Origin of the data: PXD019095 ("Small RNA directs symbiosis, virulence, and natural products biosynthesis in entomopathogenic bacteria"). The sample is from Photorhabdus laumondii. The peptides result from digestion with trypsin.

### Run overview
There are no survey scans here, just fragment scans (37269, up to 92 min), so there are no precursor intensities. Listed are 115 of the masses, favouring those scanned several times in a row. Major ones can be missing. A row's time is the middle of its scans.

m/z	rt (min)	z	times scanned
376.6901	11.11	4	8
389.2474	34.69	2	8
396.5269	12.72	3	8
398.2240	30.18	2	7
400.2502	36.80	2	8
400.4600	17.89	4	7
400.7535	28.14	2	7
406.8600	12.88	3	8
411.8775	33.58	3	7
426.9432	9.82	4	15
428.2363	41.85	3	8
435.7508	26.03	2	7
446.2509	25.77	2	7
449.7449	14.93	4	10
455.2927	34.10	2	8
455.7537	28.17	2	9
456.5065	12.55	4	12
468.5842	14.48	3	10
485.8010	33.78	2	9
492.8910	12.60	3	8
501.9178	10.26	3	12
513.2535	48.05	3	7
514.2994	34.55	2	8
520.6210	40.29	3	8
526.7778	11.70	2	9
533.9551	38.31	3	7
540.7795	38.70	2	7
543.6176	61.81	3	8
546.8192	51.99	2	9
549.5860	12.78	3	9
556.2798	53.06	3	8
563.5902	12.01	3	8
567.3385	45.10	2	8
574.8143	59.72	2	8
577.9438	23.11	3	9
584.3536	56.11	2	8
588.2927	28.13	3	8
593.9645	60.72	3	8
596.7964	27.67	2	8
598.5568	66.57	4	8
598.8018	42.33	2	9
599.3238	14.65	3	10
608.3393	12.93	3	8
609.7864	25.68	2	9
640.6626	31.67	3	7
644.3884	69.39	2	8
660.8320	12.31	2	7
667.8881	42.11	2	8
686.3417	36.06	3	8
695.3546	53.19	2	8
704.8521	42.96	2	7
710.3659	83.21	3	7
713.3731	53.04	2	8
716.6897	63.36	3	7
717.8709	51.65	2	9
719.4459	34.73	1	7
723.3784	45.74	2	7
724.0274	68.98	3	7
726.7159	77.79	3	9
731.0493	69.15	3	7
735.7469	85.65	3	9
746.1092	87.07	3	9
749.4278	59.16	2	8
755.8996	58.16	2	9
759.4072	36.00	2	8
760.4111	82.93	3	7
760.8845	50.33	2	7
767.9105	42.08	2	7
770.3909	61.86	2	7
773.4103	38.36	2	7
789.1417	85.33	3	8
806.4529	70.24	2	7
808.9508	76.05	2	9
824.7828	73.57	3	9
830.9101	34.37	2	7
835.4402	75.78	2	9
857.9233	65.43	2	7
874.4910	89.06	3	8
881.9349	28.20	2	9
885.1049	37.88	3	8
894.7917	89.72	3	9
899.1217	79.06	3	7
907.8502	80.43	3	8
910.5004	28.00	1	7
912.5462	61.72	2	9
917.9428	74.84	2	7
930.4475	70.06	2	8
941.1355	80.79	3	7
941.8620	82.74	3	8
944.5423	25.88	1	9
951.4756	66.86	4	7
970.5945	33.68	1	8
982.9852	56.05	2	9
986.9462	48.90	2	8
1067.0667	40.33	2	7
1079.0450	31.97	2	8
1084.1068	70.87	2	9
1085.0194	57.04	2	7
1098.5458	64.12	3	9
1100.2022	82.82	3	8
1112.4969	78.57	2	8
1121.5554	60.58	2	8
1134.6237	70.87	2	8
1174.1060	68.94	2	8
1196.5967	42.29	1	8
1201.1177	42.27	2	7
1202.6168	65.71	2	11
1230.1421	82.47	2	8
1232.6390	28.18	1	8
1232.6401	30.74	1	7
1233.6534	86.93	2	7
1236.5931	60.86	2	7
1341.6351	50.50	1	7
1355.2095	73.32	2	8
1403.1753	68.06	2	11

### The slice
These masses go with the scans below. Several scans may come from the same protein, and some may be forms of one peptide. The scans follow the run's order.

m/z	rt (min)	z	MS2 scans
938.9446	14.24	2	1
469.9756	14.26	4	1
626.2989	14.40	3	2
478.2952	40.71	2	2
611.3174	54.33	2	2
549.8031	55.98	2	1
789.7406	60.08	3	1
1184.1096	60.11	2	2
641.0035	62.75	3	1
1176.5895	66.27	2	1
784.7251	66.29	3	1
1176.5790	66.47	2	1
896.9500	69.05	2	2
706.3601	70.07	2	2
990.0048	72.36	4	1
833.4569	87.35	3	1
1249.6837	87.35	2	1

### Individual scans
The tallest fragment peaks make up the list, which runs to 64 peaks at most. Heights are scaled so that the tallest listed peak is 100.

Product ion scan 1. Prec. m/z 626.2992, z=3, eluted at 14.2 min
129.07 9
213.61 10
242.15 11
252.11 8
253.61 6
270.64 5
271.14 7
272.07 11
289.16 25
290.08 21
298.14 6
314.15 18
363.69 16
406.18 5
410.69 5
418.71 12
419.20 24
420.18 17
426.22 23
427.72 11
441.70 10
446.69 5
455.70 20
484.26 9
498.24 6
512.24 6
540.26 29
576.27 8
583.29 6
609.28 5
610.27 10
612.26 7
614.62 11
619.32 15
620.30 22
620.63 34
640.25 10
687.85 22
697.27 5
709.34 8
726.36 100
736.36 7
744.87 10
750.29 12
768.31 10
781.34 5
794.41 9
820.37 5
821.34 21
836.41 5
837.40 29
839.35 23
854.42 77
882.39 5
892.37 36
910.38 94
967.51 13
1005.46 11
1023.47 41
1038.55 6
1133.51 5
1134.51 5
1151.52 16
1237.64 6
Suggested sequence: EC(cam)VNHGAAAIQVSNHGGR
Confidence: 99%
Peak annotations: 289.16 (y3+), 426.22 (y4+), 213.61 (y4++), 540.26 (y5+), 270.64 (y5++), 314.15 (y6++), 726.36 (y7+), 363.69 (y7++), 854.42 (y8+), 427.72 (y8++), 967.51 (y9+), 484.26 (y9++), 1038.55 (y10+), 1237.64 (y13+), 619.32 (y13++), 687.85 (y14++), 744.87 (y15++), 794.41 (y16++), 583.29 (y17+++), 290.08 (b2+), 640.25 (b5+), 697.27 (b6+), 768.31 (b7+), 839.35 (b8+), 420.18 (b8++), 910.38 (b9+), 455.70 (b9++), 1023.47 (b10+), 512.24 (b10++), 1151.52 (b11+), 576.27 (b11++), 609.28 (y6-H2O+), 610.27 (y6-NH3+), 709.34 (y7-NH3+), 836.41 (y8-H2O+), 837.40 (y8-NH3+), 418.71 (y8-H2O++), 419.20 (y8-NH3++), 736.36 (y15-NH3++), 272.07 (b2-H2O+), 750.29 (b7-H2O+), 821.34 (b8-H2O+), 892.37 (b9-H2O+), 446.69 (b9-H2O++), 1005.46 (b10-H2O+), 1133.51 (b11-H2O+), 612.26 (a5+), 882.39 (a9+), 620.30 (prec-H2O+++), 620.63 (prec-NH3+++), 129.07 (internal GA), 242.15 (internal IQ), 252.11 (internal NH), 271.14 (internal GAAA), 1134.51 (b11-H2O+ M+1)

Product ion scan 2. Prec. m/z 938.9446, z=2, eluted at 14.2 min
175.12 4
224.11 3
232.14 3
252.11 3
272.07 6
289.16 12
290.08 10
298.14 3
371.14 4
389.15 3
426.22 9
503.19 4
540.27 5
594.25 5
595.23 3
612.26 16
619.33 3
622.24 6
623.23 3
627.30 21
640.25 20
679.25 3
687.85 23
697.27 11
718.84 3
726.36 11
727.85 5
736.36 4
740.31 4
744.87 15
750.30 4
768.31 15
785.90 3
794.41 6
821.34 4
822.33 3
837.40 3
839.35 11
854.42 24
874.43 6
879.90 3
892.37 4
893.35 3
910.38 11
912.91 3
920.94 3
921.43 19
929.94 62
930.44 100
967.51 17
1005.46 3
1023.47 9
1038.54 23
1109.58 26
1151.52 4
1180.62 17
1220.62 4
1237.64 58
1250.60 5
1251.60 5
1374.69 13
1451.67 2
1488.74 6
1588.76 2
Same neutral mass as scan 1, at another charge and at about the same time. Shared peaks include that scan's y8+, y9+, y10+, y13+, y13++, y14++, y15++ and y16++.
Suggested sequence: EC(cam)VNHGAAAIQVSNHGGR
Confidence: 99%
Peak annotations: 175.12 (y1+), 232.14 (y2+), 289.16 (y3+), 426.22 (y4+), 540.27 (y5+), 627.30 (y6+), 726.36 (y7+), 854.42 (y8+), 967.51 (y9+), 1038.54 (y10+), 1109.58 (y11+), 1180.62 (y12+), 1237.64 (y13+), 619.33 (y13++), 1374.69 (y14+), 687.85 (y14++), 1488.74 (y15+), 744.87 (y15++), 794.41 (y16++), 874.43 (y17++), 290.08 (b2+), 389.15 (b3+), 503.19 (b4+), 640.25 (b5+), 697.27 (b6+), 768.31 (b7+), 839.35 (b8+), 910.38 (b9+), 1023.47 (b10+), 1151.52 (b11+), 1250.60 (b12+), 1451.67 (b14+), 837.40 (y8-NH3+), 1220.62 (y13-NH3+), 736.36 (y15-NH3++), 785.90 (y16-NH3++), 272.07 (b2-H2O+), 371.14 (b3-H2O+), 622.24 (b5-H2O+), 750.30 (b7-H2O+), 821.34 (b8-H2O+), 892.37 (b9-H2O+), 893.35 (b9-NH3+), 1005.46 (b10-H2O+), 612.26 (a5+), 740.31 (a7+), 929.94 (prec-H2O++), 930.44 (prec-NH3++), 224.11 (internal NH-CO), 252.11 (internal NH), 623.23 (b5-H2O+ M+1), 822.33 (b8-H2O+ M+1), 1251.60 (b12+ M+1)

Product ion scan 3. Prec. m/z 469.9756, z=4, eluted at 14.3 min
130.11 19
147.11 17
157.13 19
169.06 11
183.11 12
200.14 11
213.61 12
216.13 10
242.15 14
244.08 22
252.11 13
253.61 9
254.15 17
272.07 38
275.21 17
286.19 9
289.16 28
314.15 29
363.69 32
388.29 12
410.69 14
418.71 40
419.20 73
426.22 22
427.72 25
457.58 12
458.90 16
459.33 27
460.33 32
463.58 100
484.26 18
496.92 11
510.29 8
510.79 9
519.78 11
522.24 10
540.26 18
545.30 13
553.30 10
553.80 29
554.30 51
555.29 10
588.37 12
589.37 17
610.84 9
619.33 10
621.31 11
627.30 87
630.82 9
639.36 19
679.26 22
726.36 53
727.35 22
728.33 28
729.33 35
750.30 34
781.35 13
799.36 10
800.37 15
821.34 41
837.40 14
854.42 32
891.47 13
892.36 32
The same neutral mass as scan 2, in a different charge state and at about the same time. Recurring here: scan 2's y3+, y4+, y5+, y6+, y7+, y8+ and y13++.
Suggested sequence: EC(cam)VNHGAAAIQVSNHGGR
Confidence: 99%
Peak annotations: 289.16 (y3+), 426.22 (y4+), 213.61 (y4++), 540.26 (y5+), 627.30 (y6+), 314.15 (y6++), 726.36 (y7+), 363.69 (y7++), 854.42 (y8+), 427.72 (y8++), 484.26 (y9++), 519.78 (y10++), 555.29 (y11++), 619.33 (y13++), 458.90 (y14+++), 496.92 (y15+++), 837.40 (y8-NH3+), 418.71 (y8-H2O++), 419.20 (y8-NH3++), 272.07 (b2-H2O+), 679.26 (b6-H2O+), 750.30 (b7-H2O+), 821.34 (b8-H2O+), 242.15 (internal IQ), 252.11 (internal NH)

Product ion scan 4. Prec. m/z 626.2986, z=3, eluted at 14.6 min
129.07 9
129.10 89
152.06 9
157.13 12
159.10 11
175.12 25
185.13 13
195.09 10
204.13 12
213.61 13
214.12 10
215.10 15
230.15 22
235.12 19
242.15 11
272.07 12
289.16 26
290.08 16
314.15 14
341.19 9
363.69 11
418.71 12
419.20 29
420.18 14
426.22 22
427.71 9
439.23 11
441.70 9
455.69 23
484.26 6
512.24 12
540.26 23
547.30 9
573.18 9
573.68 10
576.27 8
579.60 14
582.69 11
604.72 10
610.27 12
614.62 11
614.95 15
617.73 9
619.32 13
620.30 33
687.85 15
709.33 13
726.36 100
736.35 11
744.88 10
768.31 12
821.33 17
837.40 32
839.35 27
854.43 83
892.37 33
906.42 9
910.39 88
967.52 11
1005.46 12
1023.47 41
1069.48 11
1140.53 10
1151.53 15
Same neutral mass as scan 3, at another charge and at about the same time. The peaks in common include that scan's y5+, y6++, y7+, y7++, y8+, y8++, y9++ and y13++.
Suggested sequence: EC(cam)VNHGAAAIQVSNHGGR
Confidence: 99%
Peak annotations: 175.12 (y1+), 289.16 (y3+), 426.22 (y4+), 213.61 (y4++), 540.26 (y5+), 314.15 (y6++), 726.36 (y7+), 363.69 (y7++), 854.43 (y8+), 427.71 (y8++), 967.52 (y9+), 484.26 (y9++), 619.32 (y13++), 687.85 (y14++), 744.88 (y15++), 290.08 (b2+), 768.31 (b7+), 839.35 (b8+), 420.18 (b8++), 910.39 (b9+), 455.69 (b9++), 1023.47 (b10+), 512.24 (b10++), 1151.53 (b11+), 576.27 (b11++), 610.27 (y6-NH3+), 709.33 (y7-NH3+), 837.40 (y8-NH3+), 418.71 (y8-H2O++), 419.20 (y8-NH3++), 736.35 (y15-NH3++), 272.07 (b2-H2O+), 821.33 (b8-H2O+), 892.37 (b9-H2O+), 1005.46 (b10-H2O+), 620.30 (prec-H2O+++), 129.07 (internal GA), 157.13 (internal AI-CO), 185.13 (internal AI), 195.09 (internal HG), 214.12 (internal VN), 242.15 (internal IQ)

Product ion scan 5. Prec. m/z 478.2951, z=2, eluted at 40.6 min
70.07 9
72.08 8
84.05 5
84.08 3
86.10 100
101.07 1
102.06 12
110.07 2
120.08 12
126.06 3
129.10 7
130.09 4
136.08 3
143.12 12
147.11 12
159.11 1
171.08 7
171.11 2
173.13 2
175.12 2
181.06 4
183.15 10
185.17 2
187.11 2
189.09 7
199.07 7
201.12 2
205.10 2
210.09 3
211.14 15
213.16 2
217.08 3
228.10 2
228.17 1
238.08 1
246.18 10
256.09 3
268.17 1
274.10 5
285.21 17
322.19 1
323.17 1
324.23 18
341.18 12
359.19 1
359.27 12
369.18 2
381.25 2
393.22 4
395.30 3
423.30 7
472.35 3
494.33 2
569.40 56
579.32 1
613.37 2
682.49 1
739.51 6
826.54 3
Suggested sequence: ESGLPIIVK
Confidence: 99%
Peak annotations: 147.11 (y1+), 246.18 (y2+), 359.27 (y3+), 472.35 (y4+), 569.40 (y5+), 285.21 (y5++), 682.49 (y6+), 739.51 (y7+), 826.54 (y8+), 217.08 (b2+), 274.10 (b3+), 129.10 (y1-H2O+), 130.09 (y1-NH3+), 228.17 (y2-H2O+), 199.07 (b2-H2O+), 256.09 (b3-H2O+), 369.18 (b4-H2O+), 102.06 (a1+), 189.09 (a2+), 143.12 (internal GL-CO), 171.11 (internal GL), 183.15 (internal LP-CO), 185.17 (internal IV-CO), 211.14 (internal LP), 213.16 (internal IV), 268.17 (internal GLP), 324.23 (internal LPI), 381.25 (internal GLPI), 423.30 (internal PIIV), 70.07 (imm(P)), 72.08 (imm(V)), 84.05 (imm(E-H2O)), 84.08 (imm(K-NH3)), 86.10 (imm(L/I))

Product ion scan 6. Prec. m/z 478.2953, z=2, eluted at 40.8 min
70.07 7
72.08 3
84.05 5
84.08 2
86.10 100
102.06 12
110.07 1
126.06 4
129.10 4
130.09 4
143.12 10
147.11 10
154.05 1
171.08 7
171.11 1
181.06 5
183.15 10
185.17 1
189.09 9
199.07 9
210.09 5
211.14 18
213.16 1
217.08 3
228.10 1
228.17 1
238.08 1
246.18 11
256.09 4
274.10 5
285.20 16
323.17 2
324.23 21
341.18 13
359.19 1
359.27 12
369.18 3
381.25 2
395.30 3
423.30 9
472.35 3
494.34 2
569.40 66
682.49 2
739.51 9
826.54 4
Same precursor as scan 5 and at about the same time. The peaks in common include scan 5's y2+, y3+, y4+, y5+, y5++, y6+, y7+ and y8+.
Suggested sequence: ESGLPIIVK
Confidence: 99%
Peak annotations: 147.11 (y1+), 246.18 (y2+), 359.27 (y3+), 472.35 (y4+), 569.40 (y5+), 285.20 (y5++), 682.49 (y6+), 739.51 (y7+), 826.54 (y8+), 217.08 (b2+), 274.10 (b3+), 129.10 (y1-H2O+), 130.09 (y1-NH3+), 228.17 (y2-H2O+), 199.07 (b2-H2O+), 256.09 (b3-H2O+), 369.18 (b4-H2O+), 102.06 (a1+), 189.09 (a2+), 143.12 (internal GL-CO), 171.11 (internal GL), 183.15 (internal LP-CO), 185.17 (internal IV-CO), 211.14 (internal LP), 213.16 (internal IV), 324.23 (internal LPI), 381.25 (internal GLPI), 423.30 (internal PIIV), 70.07 (imm(P)), 72.08 (imm(V)), 84.05 (imm(E-H2O)), 84.08 (imm(K-NH3)), 86.10 (imm(L/I))

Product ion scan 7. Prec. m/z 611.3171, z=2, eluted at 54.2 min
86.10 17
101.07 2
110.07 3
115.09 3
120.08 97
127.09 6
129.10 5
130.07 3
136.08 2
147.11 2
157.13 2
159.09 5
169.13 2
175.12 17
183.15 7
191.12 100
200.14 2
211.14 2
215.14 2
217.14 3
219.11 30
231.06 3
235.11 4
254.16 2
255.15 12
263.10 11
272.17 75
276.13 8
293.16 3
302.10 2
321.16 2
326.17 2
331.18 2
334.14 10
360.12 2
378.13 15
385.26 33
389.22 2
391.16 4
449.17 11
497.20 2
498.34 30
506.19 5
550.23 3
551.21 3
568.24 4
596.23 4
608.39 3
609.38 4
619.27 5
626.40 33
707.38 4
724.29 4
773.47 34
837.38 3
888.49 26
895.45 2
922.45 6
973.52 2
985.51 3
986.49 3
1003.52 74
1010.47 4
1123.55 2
Suggested sequence: AFDDFQIIPR
Confidence: 99%
Peak annotations: 175.12 (y1+), 272.17 (y2+), 385.26 (y3+), 498.34 (y4+), 626.40 (y5+), 773.47 (y6+), 888.49 (y7+), 1003.52 (y8+), 219.11 (b2+), 334.14 (b3+), 449.17 (b4+), 596.23 (b5+), 724.29 (b6+), 837.38 (b7+), 254.16 (y2-H2O+), 255.15 (y2-NH3+), 609.38 (y5-NH3+), 985.51 (y8-H2O+), 986.49 (y8-NH3+), 191.12 (a2+), 568.24 (a5+), 183.15 (internal IP-CO), 211.14 (internal IP), 231.06 (internal DD), 235.11 (internal FD-CO), 263.10 (internal FD), 276.13 (internal FQ), 378.13 (internal FDD), 389.22 (internal FQI), 391.16 (internal DFQ), 506.19 (internal DDFQ), 86.10 (imm(L/I)), 101.07 (imm(Q)), 120.08 (imm(F))

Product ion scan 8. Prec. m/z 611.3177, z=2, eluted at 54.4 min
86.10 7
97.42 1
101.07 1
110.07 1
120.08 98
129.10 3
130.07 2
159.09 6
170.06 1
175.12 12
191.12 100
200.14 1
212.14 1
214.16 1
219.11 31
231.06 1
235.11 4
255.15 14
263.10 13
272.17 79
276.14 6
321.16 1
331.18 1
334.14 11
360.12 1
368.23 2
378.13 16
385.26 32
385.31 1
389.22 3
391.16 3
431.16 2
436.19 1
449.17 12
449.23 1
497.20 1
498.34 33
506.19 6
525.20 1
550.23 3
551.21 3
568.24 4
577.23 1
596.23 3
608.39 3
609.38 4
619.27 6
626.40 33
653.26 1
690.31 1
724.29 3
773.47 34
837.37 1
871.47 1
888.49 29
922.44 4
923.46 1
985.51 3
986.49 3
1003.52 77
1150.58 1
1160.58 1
The same precursor as scan 7 and at about the same time. The peaks in common include scan 7's y1+, y2+, y3+, y4+, y5+, y6+, y7+ and y8+.
Suggested sequence: AFDDFQIIPR
Confidence: 99%
Peak annotations: 175.12 (y1+), 272.17 (y2+), 385.26 (y3+), 498.34 (y4+), 626.40 (y5+), 773.47 (y6+), 888.49 (y7+), 1003.52 (y8+), 1150.58 (y9+), 219.11 (b2+), 334.14 (b3+), 449.17 (b4+), 596.23 (b5+), 724.29 (b6+), 837.37 (b7+), 255.15 (y2-NH3+), 368.23 (y3-NH3+), 609.38 (y5-NH3+), 871.47 (y7-NH3+), 985.51 (y8-H2O+), 986.49 (y8-NH3+), 431.16 (b4-H2O+), 191.12 (a2+), 568.24 (a5+), 231.06 (internal DD), 235.11 (internal FD-CO), 263.10 (internal FD), 276.14 (internal FQ), 378.13 (internal FDD), 389.22 (internal FQI), 391.16 (internal DFQ), 506.19 (internal DDFQ), 525.20 (internal FDDF), 86.10 (imm(L/I)), 101.07 (imm(Q)), 120.08 (imm(F))

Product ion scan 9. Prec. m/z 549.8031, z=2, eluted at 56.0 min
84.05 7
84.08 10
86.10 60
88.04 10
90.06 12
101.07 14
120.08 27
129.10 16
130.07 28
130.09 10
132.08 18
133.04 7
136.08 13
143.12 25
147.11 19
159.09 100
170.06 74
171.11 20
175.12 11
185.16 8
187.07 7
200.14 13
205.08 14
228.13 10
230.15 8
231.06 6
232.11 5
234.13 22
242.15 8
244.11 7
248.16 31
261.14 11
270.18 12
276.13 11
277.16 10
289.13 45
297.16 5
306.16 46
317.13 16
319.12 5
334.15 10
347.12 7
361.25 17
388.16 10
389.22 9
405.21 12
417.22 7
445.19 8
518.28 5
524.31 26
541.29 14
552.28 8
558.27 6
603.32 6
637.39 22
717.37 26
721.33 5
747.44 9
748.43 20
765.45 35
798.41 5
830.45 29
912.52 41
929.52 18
Suggested sequence: WFQIYLTK
Confidence: 99%
Peak annotations: 147.11 (y1+), 248.16 (y2+), 361.25 (y3+), 524.31 (y4+), 637.39 (y5+), 765.45 (y6+), 912.52 (y7+), 334.15 (b2+), 129.10 (y1-H2O+), 130.09 (y1-NH3+), 230.15 (y2-H2O+), 747.44 (y6-H2O+), 748.43 (y6-NH3+), 445.19 (b3-NH3+), 558.27 (b4-NH3+), 721.33 (b5-NH3+), 306.16 (a2+), 541.29 (prec-NH3++), 242.15 (internal QI), 276.13 (internal FQ), 277.16 (internal IY), 389.22 (internal FQI), 405.21 (internal QIY), 552.28 (internal FQIY), 84.05 (imm(Q-NH3)), 84.08 (imm(K-NH3)), 86.10 (imm(L/I)), 101.07 (imm(Q)), 120.08 (imm(F)), 136.08 (imm(Y)), 159.09 (imm(W))
Probable second peptide in the scan: GIVLNEWLR, charge 2, m/z 550.32; its peaks: 171.11 (b2+), 175.12 (y1+), 270.18 (b3+), 603.32 (y4+), 717.37 (y5+), 830.45 (y6+), 929.52 (y7+)

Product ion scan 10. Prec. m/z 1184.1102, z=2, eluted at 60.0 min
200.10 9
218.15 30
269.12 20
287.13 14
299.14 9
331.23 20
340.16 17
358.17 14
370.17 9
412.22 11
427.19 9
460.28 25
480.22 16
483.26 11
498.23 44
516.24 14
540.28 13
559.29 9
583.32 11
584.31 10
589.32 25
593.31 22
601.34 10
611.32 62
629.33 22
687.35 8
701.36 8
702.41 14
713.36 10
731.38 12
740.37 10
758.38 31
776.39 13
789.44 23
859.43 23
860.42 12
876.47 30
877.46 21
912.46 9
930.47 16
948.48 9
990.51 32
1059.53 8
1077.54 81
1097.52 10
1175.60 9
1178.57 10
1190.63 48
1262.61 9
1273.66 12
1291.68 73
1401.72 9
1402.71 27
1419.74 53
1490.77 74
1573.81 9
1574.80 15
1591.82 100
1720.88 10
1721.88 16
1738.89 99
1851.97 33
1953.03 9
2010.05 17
Suggested sequence: GAASAGTLFTAQTLSNSSLEEIAK
Confidence: 99%
Peak annotations: 218.15 (y2+), 331.23 (y3+), 460.28 (y4+), 589.32 (y5+), 702.41 (y6+), 789.44 (y7+), 876.47 (y8+), 990.51 (y9+), 1077.54 (y10+), 1190.63 (y11+), 1291.68 (y12+), 1419.74 (y13+), 1490.77 (y14+), 1591.82 (y15+), 1738.89 (y16+), 1851.97 (y17+), 1953.03 (y18+), 2010.05 (y19+), 200.10 (b3+), 287.13 (b4+), 358.17 (b5+), 516.24 (b7+), 629.33 (b8+), 776.39 (b9+), 948.48 (b11+), 1401.72 (y13-H2O+), 1402.71 (y13-NH3+), 701.36 (y13-H2O++), 1573.81 (y15-H2O+), 1574.80 (y15-NH3+), 1720.88 (y16-H2O+), 1721.88 (y16-NH3+), 269.12 (b4-H2O+), 340.16 (b5-H2O+), 498.23 (b7-H2O+), 611.32 (b8-H2O+), 758.38 (b9-H2O+), 859.43 (b10-H2O+), 930.47 (b11-H2O+), 601.34 (a8+), 1175.60 (prec-NH3++), 860.42 (b10-H2O+ M+1), 877.46 (y8+ M+1)

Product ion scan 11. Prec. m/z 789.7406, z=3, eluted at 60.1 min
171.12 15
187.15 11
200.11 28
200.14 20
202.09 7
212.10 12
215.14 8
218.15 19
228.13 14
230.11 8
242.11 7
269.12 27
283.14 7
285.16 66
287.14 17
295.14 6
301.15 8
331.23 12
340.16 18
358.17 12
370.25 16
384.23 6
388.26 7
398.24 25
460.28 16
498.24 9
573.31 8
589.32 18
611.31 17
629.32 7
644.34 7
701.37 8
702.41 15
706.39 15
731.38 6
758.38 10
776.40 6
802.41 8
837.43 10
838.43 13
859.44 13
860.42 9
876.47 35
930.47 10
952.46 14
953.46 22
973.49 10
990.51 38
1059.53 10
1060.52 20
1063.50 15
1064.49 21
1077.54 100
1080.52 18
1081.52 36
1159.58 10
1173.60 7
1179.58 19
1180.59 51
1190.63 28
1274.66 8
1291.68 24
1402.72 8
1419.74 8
The same neutral mass as scan 10, in a different charge state and at about the same time. The peaks in common include that scan's y5+, y6+, y8+, y9+, y10+, y11+, y12+ and y13+.
Suggested sequence: GAASAGTLFTAQTLSNSSLEEIAK
Confidence: 99%
Peak annotations: 218.15 (y2+), 331.23 (y3+), 460.28 (y4+), 589.32 (y5+), 702.41 (y6+), 876.47 (y8+), 990.51 (y9+), 1077.54 (y10+), 1190.63 (y11+), 1291.68 (y12+), 1419.74 (y13+), 287.14 (b4+), 358.17 (b5+), 629.32 (b8+), 776.40 (b9+), 200.14 (y2-H2O+), 973.49 (y9-NH3+), 1060.52 (y10-NH3+), 1173.60 (y11-NH3+), 1274.66 (y12-NH3+), 1402.72 (y13-NH3+), 701.37 (y13-H2O++), 269.12 (b4-H2O+), 340.16 (b5-H2O+), 498.24 (b7-H2O+), 611.31 (b8-H2O+), 758.38 (b9-H2O+), 859.44 (b10-H2O+), 930.47 (b11-H2O+), 1159.58 (b13-H2O+), 187.15 (internal TL-CO), 200.11 (internal AQ), 202.09 (internal SN), 212.10 (internal QT-H2O), 215.14 (internal TL), 230.11 (internal QT), 283.14 (internal TAQ-H2O), 301.15 (internal TAQ)
Probable second peptide in the scan: GINIVQDMGGGFLQK, charge 2, m/z 788.91; its peaks: 171.12 (b2+), 285.16 (b3+), 388.26 (y3+), 398.24 (b4+), 706.39 (y7+), 837.43 (y8+), 952.46 (y9+), 1080.52 (y10+), 1179.58 (y11+)

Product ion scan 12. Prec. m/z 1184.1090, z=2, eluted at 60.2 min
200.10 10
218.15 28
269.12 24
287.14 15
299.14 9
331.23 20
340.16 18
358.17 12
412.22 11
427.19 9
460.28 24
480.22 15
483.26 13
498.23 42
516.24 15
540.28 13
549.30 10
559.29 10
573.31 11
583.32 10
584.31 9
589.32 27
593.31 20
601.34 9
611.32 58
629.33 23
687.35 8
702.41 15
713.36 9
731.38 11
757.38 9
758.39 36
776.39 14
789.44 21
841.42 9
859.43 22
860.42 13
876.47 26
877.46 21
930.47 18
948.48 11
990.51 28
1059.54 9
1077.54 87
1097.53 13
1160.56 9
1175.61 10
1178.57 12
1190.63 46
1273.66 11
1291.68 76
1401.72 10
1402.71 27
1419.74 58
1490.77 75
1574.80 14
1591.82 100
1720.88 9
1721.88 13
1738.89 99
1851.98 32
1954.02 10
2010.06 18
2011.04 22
The same precursor as scan 10 and at about the same time. Shared peaks include scan 10's y10+, y11+, y12+, y13+, y14+, y15+, y16+ and y17+.
Suggested sequence: GAASAGTLFTAQTLSNSSLEEIAK
Confidence: 99%
Peak annotations: 218.15 (y2+), 331.23 (y3+), 460.28 (y4+), 589.32 (y5+), 702.41 (y6+), 789.44 (y7+), 876.47 (y8+), 990.51 (y9+), 1077.54 (y10+), 1190.63 (y11+), 1291.68 (y12+), 1419.74 (y13+), 1490.77 (y14+), 1591.82 (y15+), 1738.89 (y16+), 1851.98 (y17+), 200.10 (b3+), 287.14 (b4+), 358.17 (b5+), 516.24 (b7+), 629.33 (b8+), 776.39 (b9+), 948.48 (b11+), 1401.72 (y13-H2O+), 1402.71 (y13-NH3+), 1574.80 (y15-NH3+), 1720.88 (y16-H2O+), 1721.88 (y16-NH3+), 269.12 (b4-H2O+), 340.16 (b5-H2O+), 498.23 (b7-H2O+), 611.32 (b8-H2O+), 758.39 (b9-H2O+), 859.43 (b10-H2O+), 930.47 (b11-H2O+), 1160.56 (b13-NH3+), 601.34 (a8+), 860.42 (b10-H2O+ M+1), 877.46 (y8+ M+1)

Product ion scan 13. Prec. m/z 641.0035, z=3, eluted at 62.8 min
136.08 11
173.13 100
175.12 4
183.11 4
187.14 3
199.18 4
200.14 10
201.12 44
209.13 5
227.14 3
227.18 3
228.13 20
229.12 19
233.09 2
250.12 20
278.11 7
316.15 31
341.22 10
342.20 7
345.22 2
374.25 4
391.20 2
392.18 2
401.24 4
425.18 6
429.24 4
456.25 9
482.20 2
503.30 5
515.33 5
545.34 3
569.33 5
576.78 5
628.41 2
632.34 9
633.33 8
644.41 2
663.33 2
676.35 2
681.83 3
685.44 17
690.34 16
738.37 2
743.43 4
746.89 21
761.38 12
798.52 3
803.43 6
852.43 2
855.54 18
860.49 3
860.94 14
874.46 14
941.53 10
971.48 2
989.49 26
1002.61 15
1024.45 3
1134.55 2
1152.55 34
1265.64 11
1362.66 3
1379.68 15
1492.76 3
Suggested sequence: SLDIINLYDLEEEARK
Confidence: 99%
Peak annotations: 374.25 (y3+), 503.30 (y4+), 632.34 (y5+), 761.38 (y6+), 874.46 (y7+), 989.49 (y8+), 1152.55 (y9+), 576.78 (y9++), 1265.64 (y10+), 633.33 (y10++), 1379.68 (y11+), 690.34 (y11++), 1492.76 (y12+), 746.89 (y12++), 803.43 (y13++), 860.94 (y14++), 201.12 (b2+), 316.15 (b3+), 429.24 (b4+), 971.48 (y8-H2O+), 1134.55 (y9-H2O+), 1362.66 (y11-NH3+), 681.83 (y11-NH3++), 738.37 (y12-NH3++), 852.43 (y14-NH3++), 183.11 (b2-H2O+), 173.13 (a2+), 401.24 (a4+), 199.18 (internal II-CO), 200.14 (internal IN-CO), 227.18 (internal II), 228.13 (internal IN), 229.12 (internal LD), 341.22 (internal IIN), 342.20 (internal LDI), 391.20 (internal NLY), 392.18 (internal LYD), 456.25 (internal DIIN), 136.08 (imm(Y))

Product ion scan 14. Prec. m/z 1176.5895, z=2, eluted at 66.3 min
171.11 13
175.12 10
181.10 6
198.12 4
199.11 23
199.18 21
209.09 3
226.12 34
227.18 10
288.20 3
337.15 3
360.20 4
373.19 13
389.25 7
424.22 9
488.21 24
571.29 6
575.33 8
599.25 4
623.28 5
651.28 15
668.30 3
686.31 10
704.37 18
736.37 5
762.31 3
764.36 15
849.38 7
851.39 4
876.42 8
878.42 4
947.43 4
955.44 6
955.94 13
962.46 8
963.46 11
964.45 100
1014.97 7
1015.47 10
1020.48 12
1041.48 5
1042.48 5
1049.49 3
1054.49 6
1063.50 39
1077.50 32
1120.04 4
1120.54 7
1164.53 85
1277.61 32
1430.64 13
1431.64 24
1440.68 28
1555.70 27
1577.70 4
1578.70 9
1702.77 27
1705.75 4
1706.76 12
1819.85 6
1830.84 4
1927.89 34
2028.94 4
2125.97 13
Suggested sequence: LIPTPQFDYISGGSGDEWTLR
Confidence: 90%
Peak annotations: 175.12 (y1+), 288.20 (y2+), 389.25 (y3+), 575.33 (y4+), 704.37 (y5+), 876.42 (y7+), 963.46 (y8+), 1020.48 (y9+), 1077.50 (y10+), 1164.53 (y11+), 1277.61 (y12+), 1440.68 (y13+), 1555.70 (y14+), 1702.77 (y15+), 1830.84 (y16+), 1927.89 (y17+), 964.45 (y17++), 2028.94 (y18+), 1014.97 (y18++), 2125.97 (y19+), 1063.50 (y19++), 1120.04 (y20++), 227.18 (b2+), 955.44 (y17-H2O++), 955.94 (y17-NH3++), 1054.49 (y19-H2O++), 199.18 (a2+), 171.11 (internal PT-CO), 181.10 (internal PT-H2O), 198.12 (internal PQ-CO), 199.11 (internal PT), 226.12 (internal PQ), 373.19 (internal PQF), 424.22 (internal PTPQ), 488.21 (internal PQFD), 571.29 (internal PTPQF), 651.28 (internal PQFDY), 686.31 (internal PTPQFD), 764.36 (internal PQFDYI), 1015.47 (y18++ M+1), 1120.54 (y20++ M+1)

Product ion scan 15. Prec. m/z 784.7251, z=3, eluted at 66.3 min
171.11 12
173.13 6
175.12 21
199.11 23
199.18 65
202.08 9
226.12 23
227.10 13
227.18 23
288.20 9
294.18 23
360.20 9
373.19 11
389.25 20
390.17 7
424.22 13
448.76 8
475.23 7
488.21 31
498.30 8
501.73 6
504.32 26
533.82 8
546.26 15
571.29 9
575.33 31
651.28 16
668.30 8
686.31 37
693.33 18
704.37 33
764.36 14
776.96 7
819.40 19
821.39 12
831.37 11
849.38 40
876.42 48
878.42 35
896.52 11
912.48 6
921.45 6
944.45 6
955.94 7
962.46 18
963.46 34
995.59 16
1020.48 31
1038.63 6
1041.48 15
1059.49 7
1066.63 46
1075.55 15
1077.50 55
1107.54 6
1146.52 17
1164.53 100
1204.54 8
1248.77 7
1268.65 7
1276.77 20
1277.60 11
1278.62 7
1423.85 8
The same neutral mass as scan 14, at another charge and at about the same time. The peaks in common include scan 14's y3+, y4+, y5+, y7+, y8+, y9+, y10+ and y11+.
Suggested sequence: LIPTPQFDYISGGSGDEWTLR
Confidence: 99%
Peak annotations: 175.12 (y1+), 288.20 (y2+), 389.25 (y3+), 575.33 (y4+), 704.37 (y5+), 819.40 (y6+), 876.42 (y7+), 963.46 (y8+), 1020.48 (y9+), 1077.50 (y10+), 1164.53 (y11+), 227.18 (b2+), 912.48 (b8+), 1075.55 (b9+), 501.73 (y9-H2O++), 1059.49 (y10-H2O+), 1146.52 (y11-H2O+), 504.32 (b5-H2O+), 199.18 (a2+), 171.11 (internal PT-CO), 199.11 (internal PT), 202.08 (internal SGG), 226.12 (internal PQ), 373.19 (internal PQF), 424.22 (internal PTPQ), 488.21 (internal PQFD), 571.29 (internal PTPQF), 651.28 (internal PQFDY), 686.31 (internal PTPQFD), 764.36 (internal PQFDYI)

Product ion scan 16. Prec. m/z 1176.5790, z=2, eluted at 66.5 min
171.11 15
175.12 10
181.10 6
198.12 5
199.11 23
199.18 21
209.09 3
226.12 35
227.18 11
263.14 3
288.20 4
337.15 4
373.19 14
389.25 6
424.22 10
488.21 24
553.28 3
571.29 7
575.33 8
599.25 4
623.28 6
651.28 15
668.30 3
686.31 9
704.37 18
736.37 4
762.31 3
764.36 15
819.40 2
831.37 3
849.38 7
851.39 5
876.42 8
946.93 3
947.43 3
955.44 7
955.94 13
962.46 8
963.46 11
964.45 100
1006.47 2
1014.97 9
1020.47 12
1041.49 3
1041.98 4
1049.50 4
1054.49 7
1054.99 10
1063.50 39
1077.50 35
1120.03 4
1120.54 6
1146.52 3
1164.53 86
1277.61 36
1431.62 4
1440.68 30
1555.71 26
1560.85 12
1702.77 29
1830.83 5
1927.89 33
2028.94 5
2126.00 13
Same neutral mass as scan 15, at another charge and at about the same time. The peaks in common include scan 15's y4+, y5+, y6+, y7+, y8+, y9+, y10+ and y11+.
Suggested sequence: LIPTPQFDYISGGSGDEWTLR
Confidence: 99%
Peak annotations: 175.12 (y1+), 288.20 (y2+), 389.25 (y3+), 575.33 (y4+), 704.37 (y5+), 819.40 (y6+), 876.42 (y7+), 963.46 (y8+), 1020.47 (y9+), 1077.50 (y10+), 1164.53 (y11+), 1277.61 (y12+), 1440.68 (y13+), 1555.71 (y14+), 1702.77 (y15+), 1830.83 (y16+), 1927.89 (y17+), 964.45 (y17++), 2028.94 (y18+), 1014.97 (y18++), 2126.00 (y19+), 1063.50 (y19++), 1120.03 (y20++), 227.18 (b2+), 1146.52 (y11-H2O+), 955.44 (y17-H2O++), 955.94 (y17-NH3++), 1054.49 (y19-H2O++), 1054.99 (y19-NH3++), 199.18 (a2+), 171.11 (internal PT-CO), 181.10 (internal PT-H2O), 198.12 (internal PQ-CO), 199.11 (internal PT), 226.12 (internal PQ), 373.19 (internal PQF), 424.22 (internal PTPQ), 488.21 (internal PQFD), 571.29 (internal PTPQF), 651.28 (internal PQFDY), 686.31 (internal PTPQFD), 764.36 (internal PQFDYI), 1120.54 (y20++ M+1)

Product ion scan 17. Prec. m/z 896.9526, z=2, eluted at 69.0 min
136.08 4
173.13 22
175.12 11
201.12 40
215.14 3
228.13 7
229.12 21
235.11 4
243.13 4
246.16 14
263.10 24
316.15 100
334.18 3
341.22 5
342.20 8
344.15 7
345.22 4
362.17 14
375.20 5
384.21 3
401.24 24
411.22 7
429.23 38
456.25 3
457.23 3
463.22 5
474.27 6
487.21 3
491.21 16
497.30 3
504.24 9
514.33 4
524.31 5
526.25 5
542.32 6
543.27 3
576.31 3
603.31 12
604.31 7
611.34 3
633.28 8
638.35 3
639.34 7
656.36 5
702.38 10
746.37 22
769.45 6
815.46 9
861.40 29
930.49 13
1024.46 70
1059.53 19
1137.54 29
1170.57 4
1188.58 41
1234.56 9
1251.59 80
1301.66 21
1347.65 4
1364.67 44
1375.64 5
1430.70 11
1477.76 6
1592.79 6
Compared with scan 13, this peptide measures about 128.10 Da lighter. Shared peaks include that scan's b2+, b3+ and b4+. Shifted by that mass: that scan's y3+ to 246.16 (y2+ here), y4+ to 375.20 (y3+ here), y5+ to 504.24 (y4+ here), y6+ to 633.28 (y5+ here), y7+ to 746.37 (y6+ here).
Suggested sequence: SLDIINLYDLEEEAR
Confidence: 99%
Peak annotations: 175.12 (y1+), 246.16 (y2+), 375.20 (y3+), 504.24 (y4+), 633.28 (y5+), 746.37 (y6+), 861.40 (y7+), 1024.46 (y8+), 1137.54 (y9+), 1251.59 (y10+), 1364.67 (y11+), 1477.76 (y12+), 1592.79 (y13+), 201.12 (b2+), 316.15 (b3+), 429.23 (b4+), 542.32 (b5+), 656.36 (b6+), 769.45 (b7+), 1234.56 (y10-NH3+), 1347.65 (y11-NH3+), 411.22 (b4-H2O+), 524.31 (b5-H2O+), 638.35 (b6-H2O+), 639.34 (b6-NH3+), 173.13 (a2+), 401.24 (a4+), 514.33 (a5+), 215.14 (internal LE-CO), 228.13 (internal IN), 229.12 (internal LD), 243.13 (internal LE), 341.22 (internal IIN), 342.20 (internal LDI), 456.25 (internal DIIN), 487.21 (internal DLEE), 136.08 (imm(Y))
Probable second peptide in the scan: FDVEIEEDLVEEVAR, charge 2, m/z 896.44; its peaks: 263.10 (b2+), 345.22 (y3+), 362.17 (b3+), 474.27 (y4+), 491.21 (b4+), 603.31 (y5+), 604.31 (b5+), 702.38 (y6+), 815.46 (y7+), 930.49 (y8+), 1059.53 (y9+), 1188.58 (y10+), 1301.66 (y11+), 1430.70 (y12+)

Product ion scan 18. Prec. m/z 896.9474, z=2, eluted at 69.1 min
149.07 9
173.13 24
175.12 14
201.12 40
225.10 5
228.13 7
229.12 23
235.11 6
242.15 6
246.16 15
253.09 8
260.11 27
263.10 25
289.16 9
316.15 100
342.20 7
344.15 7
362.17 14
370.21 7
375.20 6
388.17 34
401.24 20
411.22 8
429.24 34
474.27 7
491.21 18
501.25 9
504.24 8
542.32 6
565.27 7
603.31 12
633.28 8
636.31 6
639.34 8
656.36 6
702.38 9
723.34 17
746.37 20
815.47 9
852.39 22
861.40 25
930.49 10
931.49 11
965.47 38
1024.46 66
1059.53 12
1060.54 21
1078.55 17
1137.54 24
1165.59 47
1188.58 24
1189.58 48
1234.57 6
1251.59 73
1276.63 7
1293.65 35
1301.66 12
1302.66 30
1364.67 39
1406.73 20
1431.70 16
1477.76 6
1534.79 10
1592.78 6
The same precursor as scan 17 and at about the same time. Recurring here: that scan's y6+, y7+, y8+, y9+, y10+, y11+, y12+ and y13+.
Suggested sequence: SLDIINLYDLEEEAR
Confidence: 90%
Peak annotations: 175.12 (y1+), 246.16 (y2+), 375.20 (y3+), 504.24 (y4+), 633.28 (y5+), 746.37 (y6+), 861.40 (y7+), 1024.46 (y8+), 1137.54 (y9+), 1251.59 (y10+), 1364.67 (y11+), 1477.76 (y12+), 1592.78 (y13+), 201.12 (b2+), 316.15 (b3+), 429.24 (b4+), 542.32 (b5+), 656.36 (b6+), 411.22 (b4-H2O+), 639.34 (b6-NH3+), 173.13 (a2+), 401.24 (a4+), 228.13 (internal IN), 229.12 (internal LD), 342.20 (internal LDI)
Probable second peptide in the scan: MQQLQSIIESAFENR, charge 2, m/z 897.45; its peaks: 260.11 (b2+), 289.16 (y2+), 388.17 (b3+), 501.25 (b4+), 565.27 (y4+), 636.31 (y5+), 723.34 (y6+), 852.39 (y7+), 965.47 (y8+), 1078.55 (y9+), 1165.59 (y10+), 1293.65 (y11+), 1406.73 (y12+), 1534.79 (y13+)

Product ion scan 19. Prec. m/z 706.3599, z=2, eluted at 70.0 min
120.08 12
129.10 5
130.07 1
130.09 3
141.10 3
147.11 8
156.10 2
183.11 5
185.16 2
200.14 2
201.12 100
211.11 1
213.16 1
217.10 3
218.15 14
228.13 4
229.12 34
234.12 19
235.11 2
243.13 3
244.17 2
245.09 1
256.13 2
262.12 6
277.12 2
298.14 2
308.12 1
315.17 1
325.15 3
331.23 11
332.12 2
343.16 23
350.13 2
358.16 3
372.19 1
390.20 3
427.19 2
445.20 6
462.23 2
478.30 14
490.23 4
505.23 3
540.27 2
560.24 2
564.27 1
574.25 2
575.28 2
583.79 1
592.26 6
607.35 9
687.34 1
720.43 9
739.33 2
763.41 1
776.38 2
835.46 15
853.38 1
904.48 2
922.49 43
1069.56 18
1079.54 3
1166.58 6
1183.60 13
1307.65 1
Suggested sequence: DLNFSDLEFLAK
Confidence: 99%
Peak annotations: 147.11 (y1+), 218.15 (y2+), 331.23 (y3+), 478.30 (y4+), 607.35 (y5+), 720.43 (y6+), 835.46 (y7+), 922.49 (y8+), 1069.56 (y9+), 1183.60 (y10+), 229.12 (b2+), 343.16 (b3+), 490.23 (b4+), 129.10 (y1-H2O+), 130.09 (y1-NH3+), 200.14 (y2-H2O+), 904.48 (y8-H2O+), 1166.58 (y10-NH3+), 583.79 (y10-NH3++), 211.11 (b2-H2O+), 325.15 (b3-H2O+), 560.24 (b5-NH3+), 201.12 (a2+), 315.17 (a3+), 462.23 (a4+), 217.10 (internal FS-H2O), 228.13 (internal LN), 234.12 (internal NF-CO), 235.11 (internal FS), 243.13 (internal LE), 262.12 (internal NF), 277.12 (internal EF), 332.12 (internal FSD-H2O), 350.13 (internal FSD), 358.16 (internal DLE), 372.19 (internal LEF-H2O), 390.20 (internal LEF), 445.20 (internal SDLE), 505.23 (internal DLEF), 120.08 (imm(F))

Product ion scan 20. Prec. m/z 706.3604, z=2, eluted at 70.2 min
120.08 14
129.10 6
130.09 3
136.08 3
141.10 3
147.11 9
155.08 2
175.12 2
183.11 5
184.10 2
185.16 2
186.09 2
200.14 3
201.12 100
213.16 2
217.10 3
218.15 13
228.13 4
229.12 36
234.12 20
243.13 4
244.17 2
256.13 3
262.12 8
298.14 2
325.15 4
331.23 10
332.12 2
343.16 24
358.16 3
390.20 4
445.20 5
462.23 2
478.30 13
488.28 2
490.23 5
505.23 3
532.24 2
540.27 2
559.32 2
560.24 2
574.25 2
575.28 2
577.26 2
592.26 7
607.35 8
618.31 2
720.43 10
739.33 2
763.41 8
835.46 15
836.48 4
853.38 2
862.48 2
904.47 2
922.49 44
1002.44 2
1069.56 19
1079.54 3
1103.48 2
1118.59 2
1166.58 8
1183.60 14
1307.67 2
The same precursor as scan 19 and at about the same time. Shared peaks include that scan's y3+, y4+, y5+, y6+, y7+, y8+, y9+ and y10+.
Suggested sequence: DLNFSDLEFLAK
Confidence: 99%
Peak annotations: 147.11 (y1+), 218.15 (y2+), 331.23 (y3+), 478.30 (y4+), 607.35 (y5+), 720.43 (y6+), 835.46 (y7+), 922.49 (y8+), 1069.56 (y9+), 1183.60 (y10+), 229.12 (b2+), 343.16 (b3+), 490.23 (b4+), 577.26 (b5+), 129.10 (y1-H2O+), 130.09 (y1-NH3+), 200.14 (y2-H2O+), 904.47 (y8-H2O+), 1166.58 (y10-NH3+), 325.15 (b3-H2O+), 560.24 (b5-NH3+), 201.12 (a2+), 462.23 (a4+), 228.13 (internal LN), 234.12 (internal NF-CO), 243.13 (internal LE), 262.12 (internal NF), 358.16 (internal DLE), 390.20 (internal LEF), 445.20 (internal SDLE), 505.23 (internal DLEF), 120.08 (imm(F))

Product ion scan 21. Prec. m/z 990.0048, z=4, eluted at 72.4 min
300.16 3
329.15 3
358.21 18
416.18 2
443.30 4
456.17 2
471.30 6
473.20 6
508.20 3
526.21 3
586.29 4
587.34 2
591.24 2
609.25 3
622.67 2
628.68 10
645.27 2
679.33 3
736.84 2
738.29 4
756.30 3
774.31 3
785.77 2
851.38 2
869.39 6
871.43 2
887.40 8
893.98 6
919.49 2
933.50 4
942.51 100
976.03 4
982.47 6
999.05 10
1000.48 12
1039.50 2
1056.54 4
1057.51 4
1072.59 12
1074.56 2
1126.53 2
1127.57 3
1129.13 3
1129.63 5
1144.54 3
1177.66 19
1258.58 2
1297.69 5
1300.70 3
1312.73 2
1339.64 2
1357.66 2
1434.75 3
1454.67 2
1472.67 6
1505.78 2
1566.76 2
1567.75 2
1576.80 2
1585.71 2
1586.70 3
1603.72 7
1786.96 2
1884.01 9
Suggested sequence: EPDTTTELLGSNVDMPIFIPPIAAHGLAHTTAELGTAR
Confidence: 98%
Peak annotations: 919.49 (y9+), 1056.54 (y10+), 1127.57 (y11+), 1297.69 (y13+), 1434.75 (y14+), 1505.78 (y15+), 1576.80 (y16+), 1786.96 (y18+), 893.98 (y18++), 1884.01 (y19+), 942.51 (y19++), 628.68 (y19+++), 999.05 (y20++), 1072.59 (y21++), 1129.13 (y22++), 1177.66 (y23++), 1300.70 (y25++), 645.27 (b6+), 774.31 (b7+), 887.40 (b8+), 1000.48 (b9+), 1057.51 (b10+), 1144.54 (b11+), 1258.58 (b12+), 1357.66 (b13+), 1472.67 (b14+), 1603.72 (b15+), 933.50 (y19-H2O++), 526.21 (b5-H2O+), 756.30 (b7-H2O+), 869.39 (b8-H2O+), 982.47 (b9-H2O+), 1039.50 (b10-H2O+), 1126.53 (b11-H2O+), 1339.64 (b13-H2O+), 1454.67 (b14-H2O+), 1585.71 (b15-H2O+), 1586.70 (b15-NH3+), 300.16 (internal ELG), 329.15 (internal NVD), 358.21 (internal PIF), 416.18 (internal SNVD), 471.30 (internal PIFI), 1129.63 (y22++ M+1)

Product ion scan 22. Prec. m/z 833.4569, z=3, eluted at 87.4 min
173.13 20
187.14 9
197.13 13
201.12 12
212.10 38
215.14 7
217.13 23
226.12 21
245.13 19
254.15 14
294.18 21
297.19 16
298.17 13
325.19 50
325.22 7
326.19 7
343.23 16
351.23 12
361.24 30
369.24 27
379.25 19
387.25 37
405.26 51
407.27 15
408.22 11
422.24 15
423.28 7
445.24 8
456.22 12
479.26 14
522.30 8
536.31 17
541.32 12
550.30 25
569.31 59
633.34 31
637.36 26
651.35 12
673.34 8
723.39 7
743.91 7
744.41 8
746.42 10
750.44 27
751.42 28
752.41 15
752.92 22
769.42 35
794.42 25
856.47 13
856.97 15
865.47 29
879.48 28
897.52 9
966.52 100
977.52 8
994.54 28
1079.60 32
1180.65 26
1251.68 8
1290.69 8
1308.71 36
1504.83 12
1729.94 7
Suggested sequence: SLPFPNIPGAPVGATLSEITELFK
Confidence: 99%
Peak annotations: 294.18 (y2+), 407.27 (y3+), 536.31 (y4+), 637.36 (y5+), 750.44 (y6+), 879.48 (y7+), 966.52 (y8+), 1079.60 (y9+), 1180.65 (y10+), 1251.68 (y11+), 1308.71 (y12+), 1504.83 (y14+), 752.92 (y14++), 1729.94 (y17+), 865.47 (y17++), 201.12 (b2+), 298.17 (b3+), 445.24 (b4+), 769.42 (b7+), 994.54 (b10+), 1290.69 (y12-H2O+), 743.91 (y14-H2O++), 856.47 (y17-H2O++), 977.52 (b10-NH3+), 173.13 (a2+), 187.14 (internal TL-CO), 197.13 (internal PV), 212.10 (internal PN), 215.14 (internal TL), 217.13 (internal PF-CO), 226.12 (internal PGA), 245.13 (internal PF), 254.15 (internal PVG), 325.19 (internal PNI), 422.24 (internal PNIP), 456.22 (internal PFPN), 479.26 (internal PNIPG), 550.30 (internal PNIPGA), 569.31 (internal PFPNI), 326.19 (internal PNI M+1), 744.41 (y14-H2O++ M+1), 856.97 (y17-H2O++ M+1)

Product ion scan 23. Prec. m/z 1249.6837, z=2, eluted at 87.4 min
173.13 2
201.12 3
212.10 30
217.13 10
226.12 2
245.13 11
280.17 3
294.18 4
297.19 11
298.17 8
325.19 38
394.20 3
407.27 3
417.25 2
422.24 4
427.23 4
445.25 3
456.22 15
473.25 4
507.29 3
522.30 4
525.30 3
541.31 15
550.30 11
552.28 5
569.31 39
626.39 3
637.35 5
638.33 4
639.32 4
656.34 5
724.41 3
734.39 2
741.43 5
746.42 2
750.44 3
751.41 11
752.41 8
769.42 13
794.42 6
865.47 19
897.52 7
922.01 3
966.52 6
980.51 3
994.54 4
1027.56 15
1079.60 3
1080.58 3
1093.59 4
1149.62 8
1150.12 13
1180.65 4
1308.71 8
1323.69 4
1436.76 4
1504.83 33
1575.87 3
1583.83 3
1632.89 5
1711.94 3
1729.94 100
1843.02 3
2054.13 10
The same neutral mass as scan 22, at another charge and at about the same time. The peaks in common include scan 22's y6+, y8+, y9+, y10+, y12+, y14+, y17+ and y17++.
Suggested sequence: SLPFPNIPGAPVGATLSEITELFK
Confidence: 99%
Peak annotations: 294.18 (y2+), 407.27 (y3+), 637.35 (y5+), 750.44 (y6+), 966.52 (y8+), 1079.60 (y9+), 1180.65 (y10+), 1308.71 (y12+), 1504.83 (y14+), 1575.87 (y15+), 1632.89 (y16+), 1729.94 (y17+), 865.47 (y17++), 1843.02 (y18+), 922.01 (y18++), 2054.13 (y20+), 1027.56 (y20++), 1149.62 (y22++), 201.12 (b2+), 298.17 (b3+), 445.25 (b4+), 656.34 (b6+), 769.42 (b7+), 994.54 (b10+), 1711.94 (y17-H2O+), 280.17 (b3-H2O+), 427.23 (b4-H2O+), 638.33 (b6-H2O+), 639.32 (b6-NH3+), 751.41 (b7-H2O+), 173.13 (a2+), 417.25 (a4+), 741.43 (a7+), 212.10 (internal PN), 217.13 (internal PF-CO), 226.12 (internal PGA), 245.13 (internal PF), 325.19 (internal PNI), 422.24 (internal PNIP), 456.22 (internal PFPN), 550.30 (internal PNIPGA), 569.31 (internal PFPNI), 752.41 (b7-H2O+ M+1), 1080.58 (y9+ M+1), 1150.12 (y22++ M+1)

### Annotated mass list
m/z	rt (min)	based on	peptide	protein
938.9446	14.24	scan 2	EC(cam)VNHGAAAIQVSNHGGR	Uncharacterized protein (A0A6L9JPH8)
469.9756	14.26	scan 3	EC(cam)VNHGAAAIQVSNHGGR	Uncharacterized protein (A0A6L9JPH8)
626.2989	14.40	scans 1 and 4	EC(cam)VNHGAAAIQVSNHGGR	Uncharacterized protein (A0A6L9JPH8)
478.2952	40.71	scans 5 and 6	ESGLPIIVK	Uncharacterized protein (A0A6L9JPH8)
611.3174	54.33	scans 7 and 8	AFDDFQIIPR	Uncharacterized protein (A0A6L9JPH8)
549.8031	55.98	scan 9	WFQIYLTK	Uncharacterized protein (A0A6L9JPH8)
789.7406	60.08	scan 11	GAASAGTLFTAQTLSNSSLEEIAK	Uncharacterized protein (A0A6L9JPH8)
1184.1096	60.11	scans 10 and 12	GAASAGTLFTAQTLSNSSLEEIAK	Uncharacterized protein (A0A6L9JPH8)
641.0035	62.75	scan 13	SLDIINLYDLEEEARK	Uncharacterized protein (A0A6L9JPH8)
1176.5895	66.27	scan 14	LIPTPQFDYISGGSGDEWTLR	Uncharacterized protein (A0A6L9JPH8)
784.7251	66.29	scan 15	LIPTPQFDYISGGSGDEWTLR	Uncharacterized protein (A0A6L9JPH8)
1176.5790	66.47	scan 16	LIPTPQFDYISGGSGDEWTLR	Uncharacterized protein (A0A6L9JPH8)
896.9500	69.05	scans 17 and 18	SLDIINLYDLEEEAR	Uncharacterized protein (A0A6L9JPH8)
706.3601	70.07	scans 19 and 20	DLNFSDLEFLAK	Uncharacterized protein (A0A6L9JPH8)
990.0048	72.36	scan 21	EPDTTTELLGSNVDMPIFIPPIAAHGLAHTTAELGTAR	Uncharacterized protein (A0A6L9JPH8)
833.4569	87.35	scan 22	SLPFPNIPGAPVGATLSEITELFK	Uncharacterized protein (A0A6L9JPH8)
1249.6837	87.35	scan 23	SLPFPNIPGAPVGATLSEITELFK	Uncharacterized protein (A0A6L9JPH8)

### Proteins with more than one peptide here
- Scans 1, 2, 3, 4, 5, 6, 7, 8, 9, 10, 11, 12, 13, 14, 15, 16, 17, 18, 19, 20, 21, 22 and 23: 11 peptides of Uncharacterized protein (GPY51_18325, A0A6L9JPH8). These scans cover residues 47-83, 88-97, 104-165, 172-179, 224-247, 249-269 and 279-296 of its 396 residues.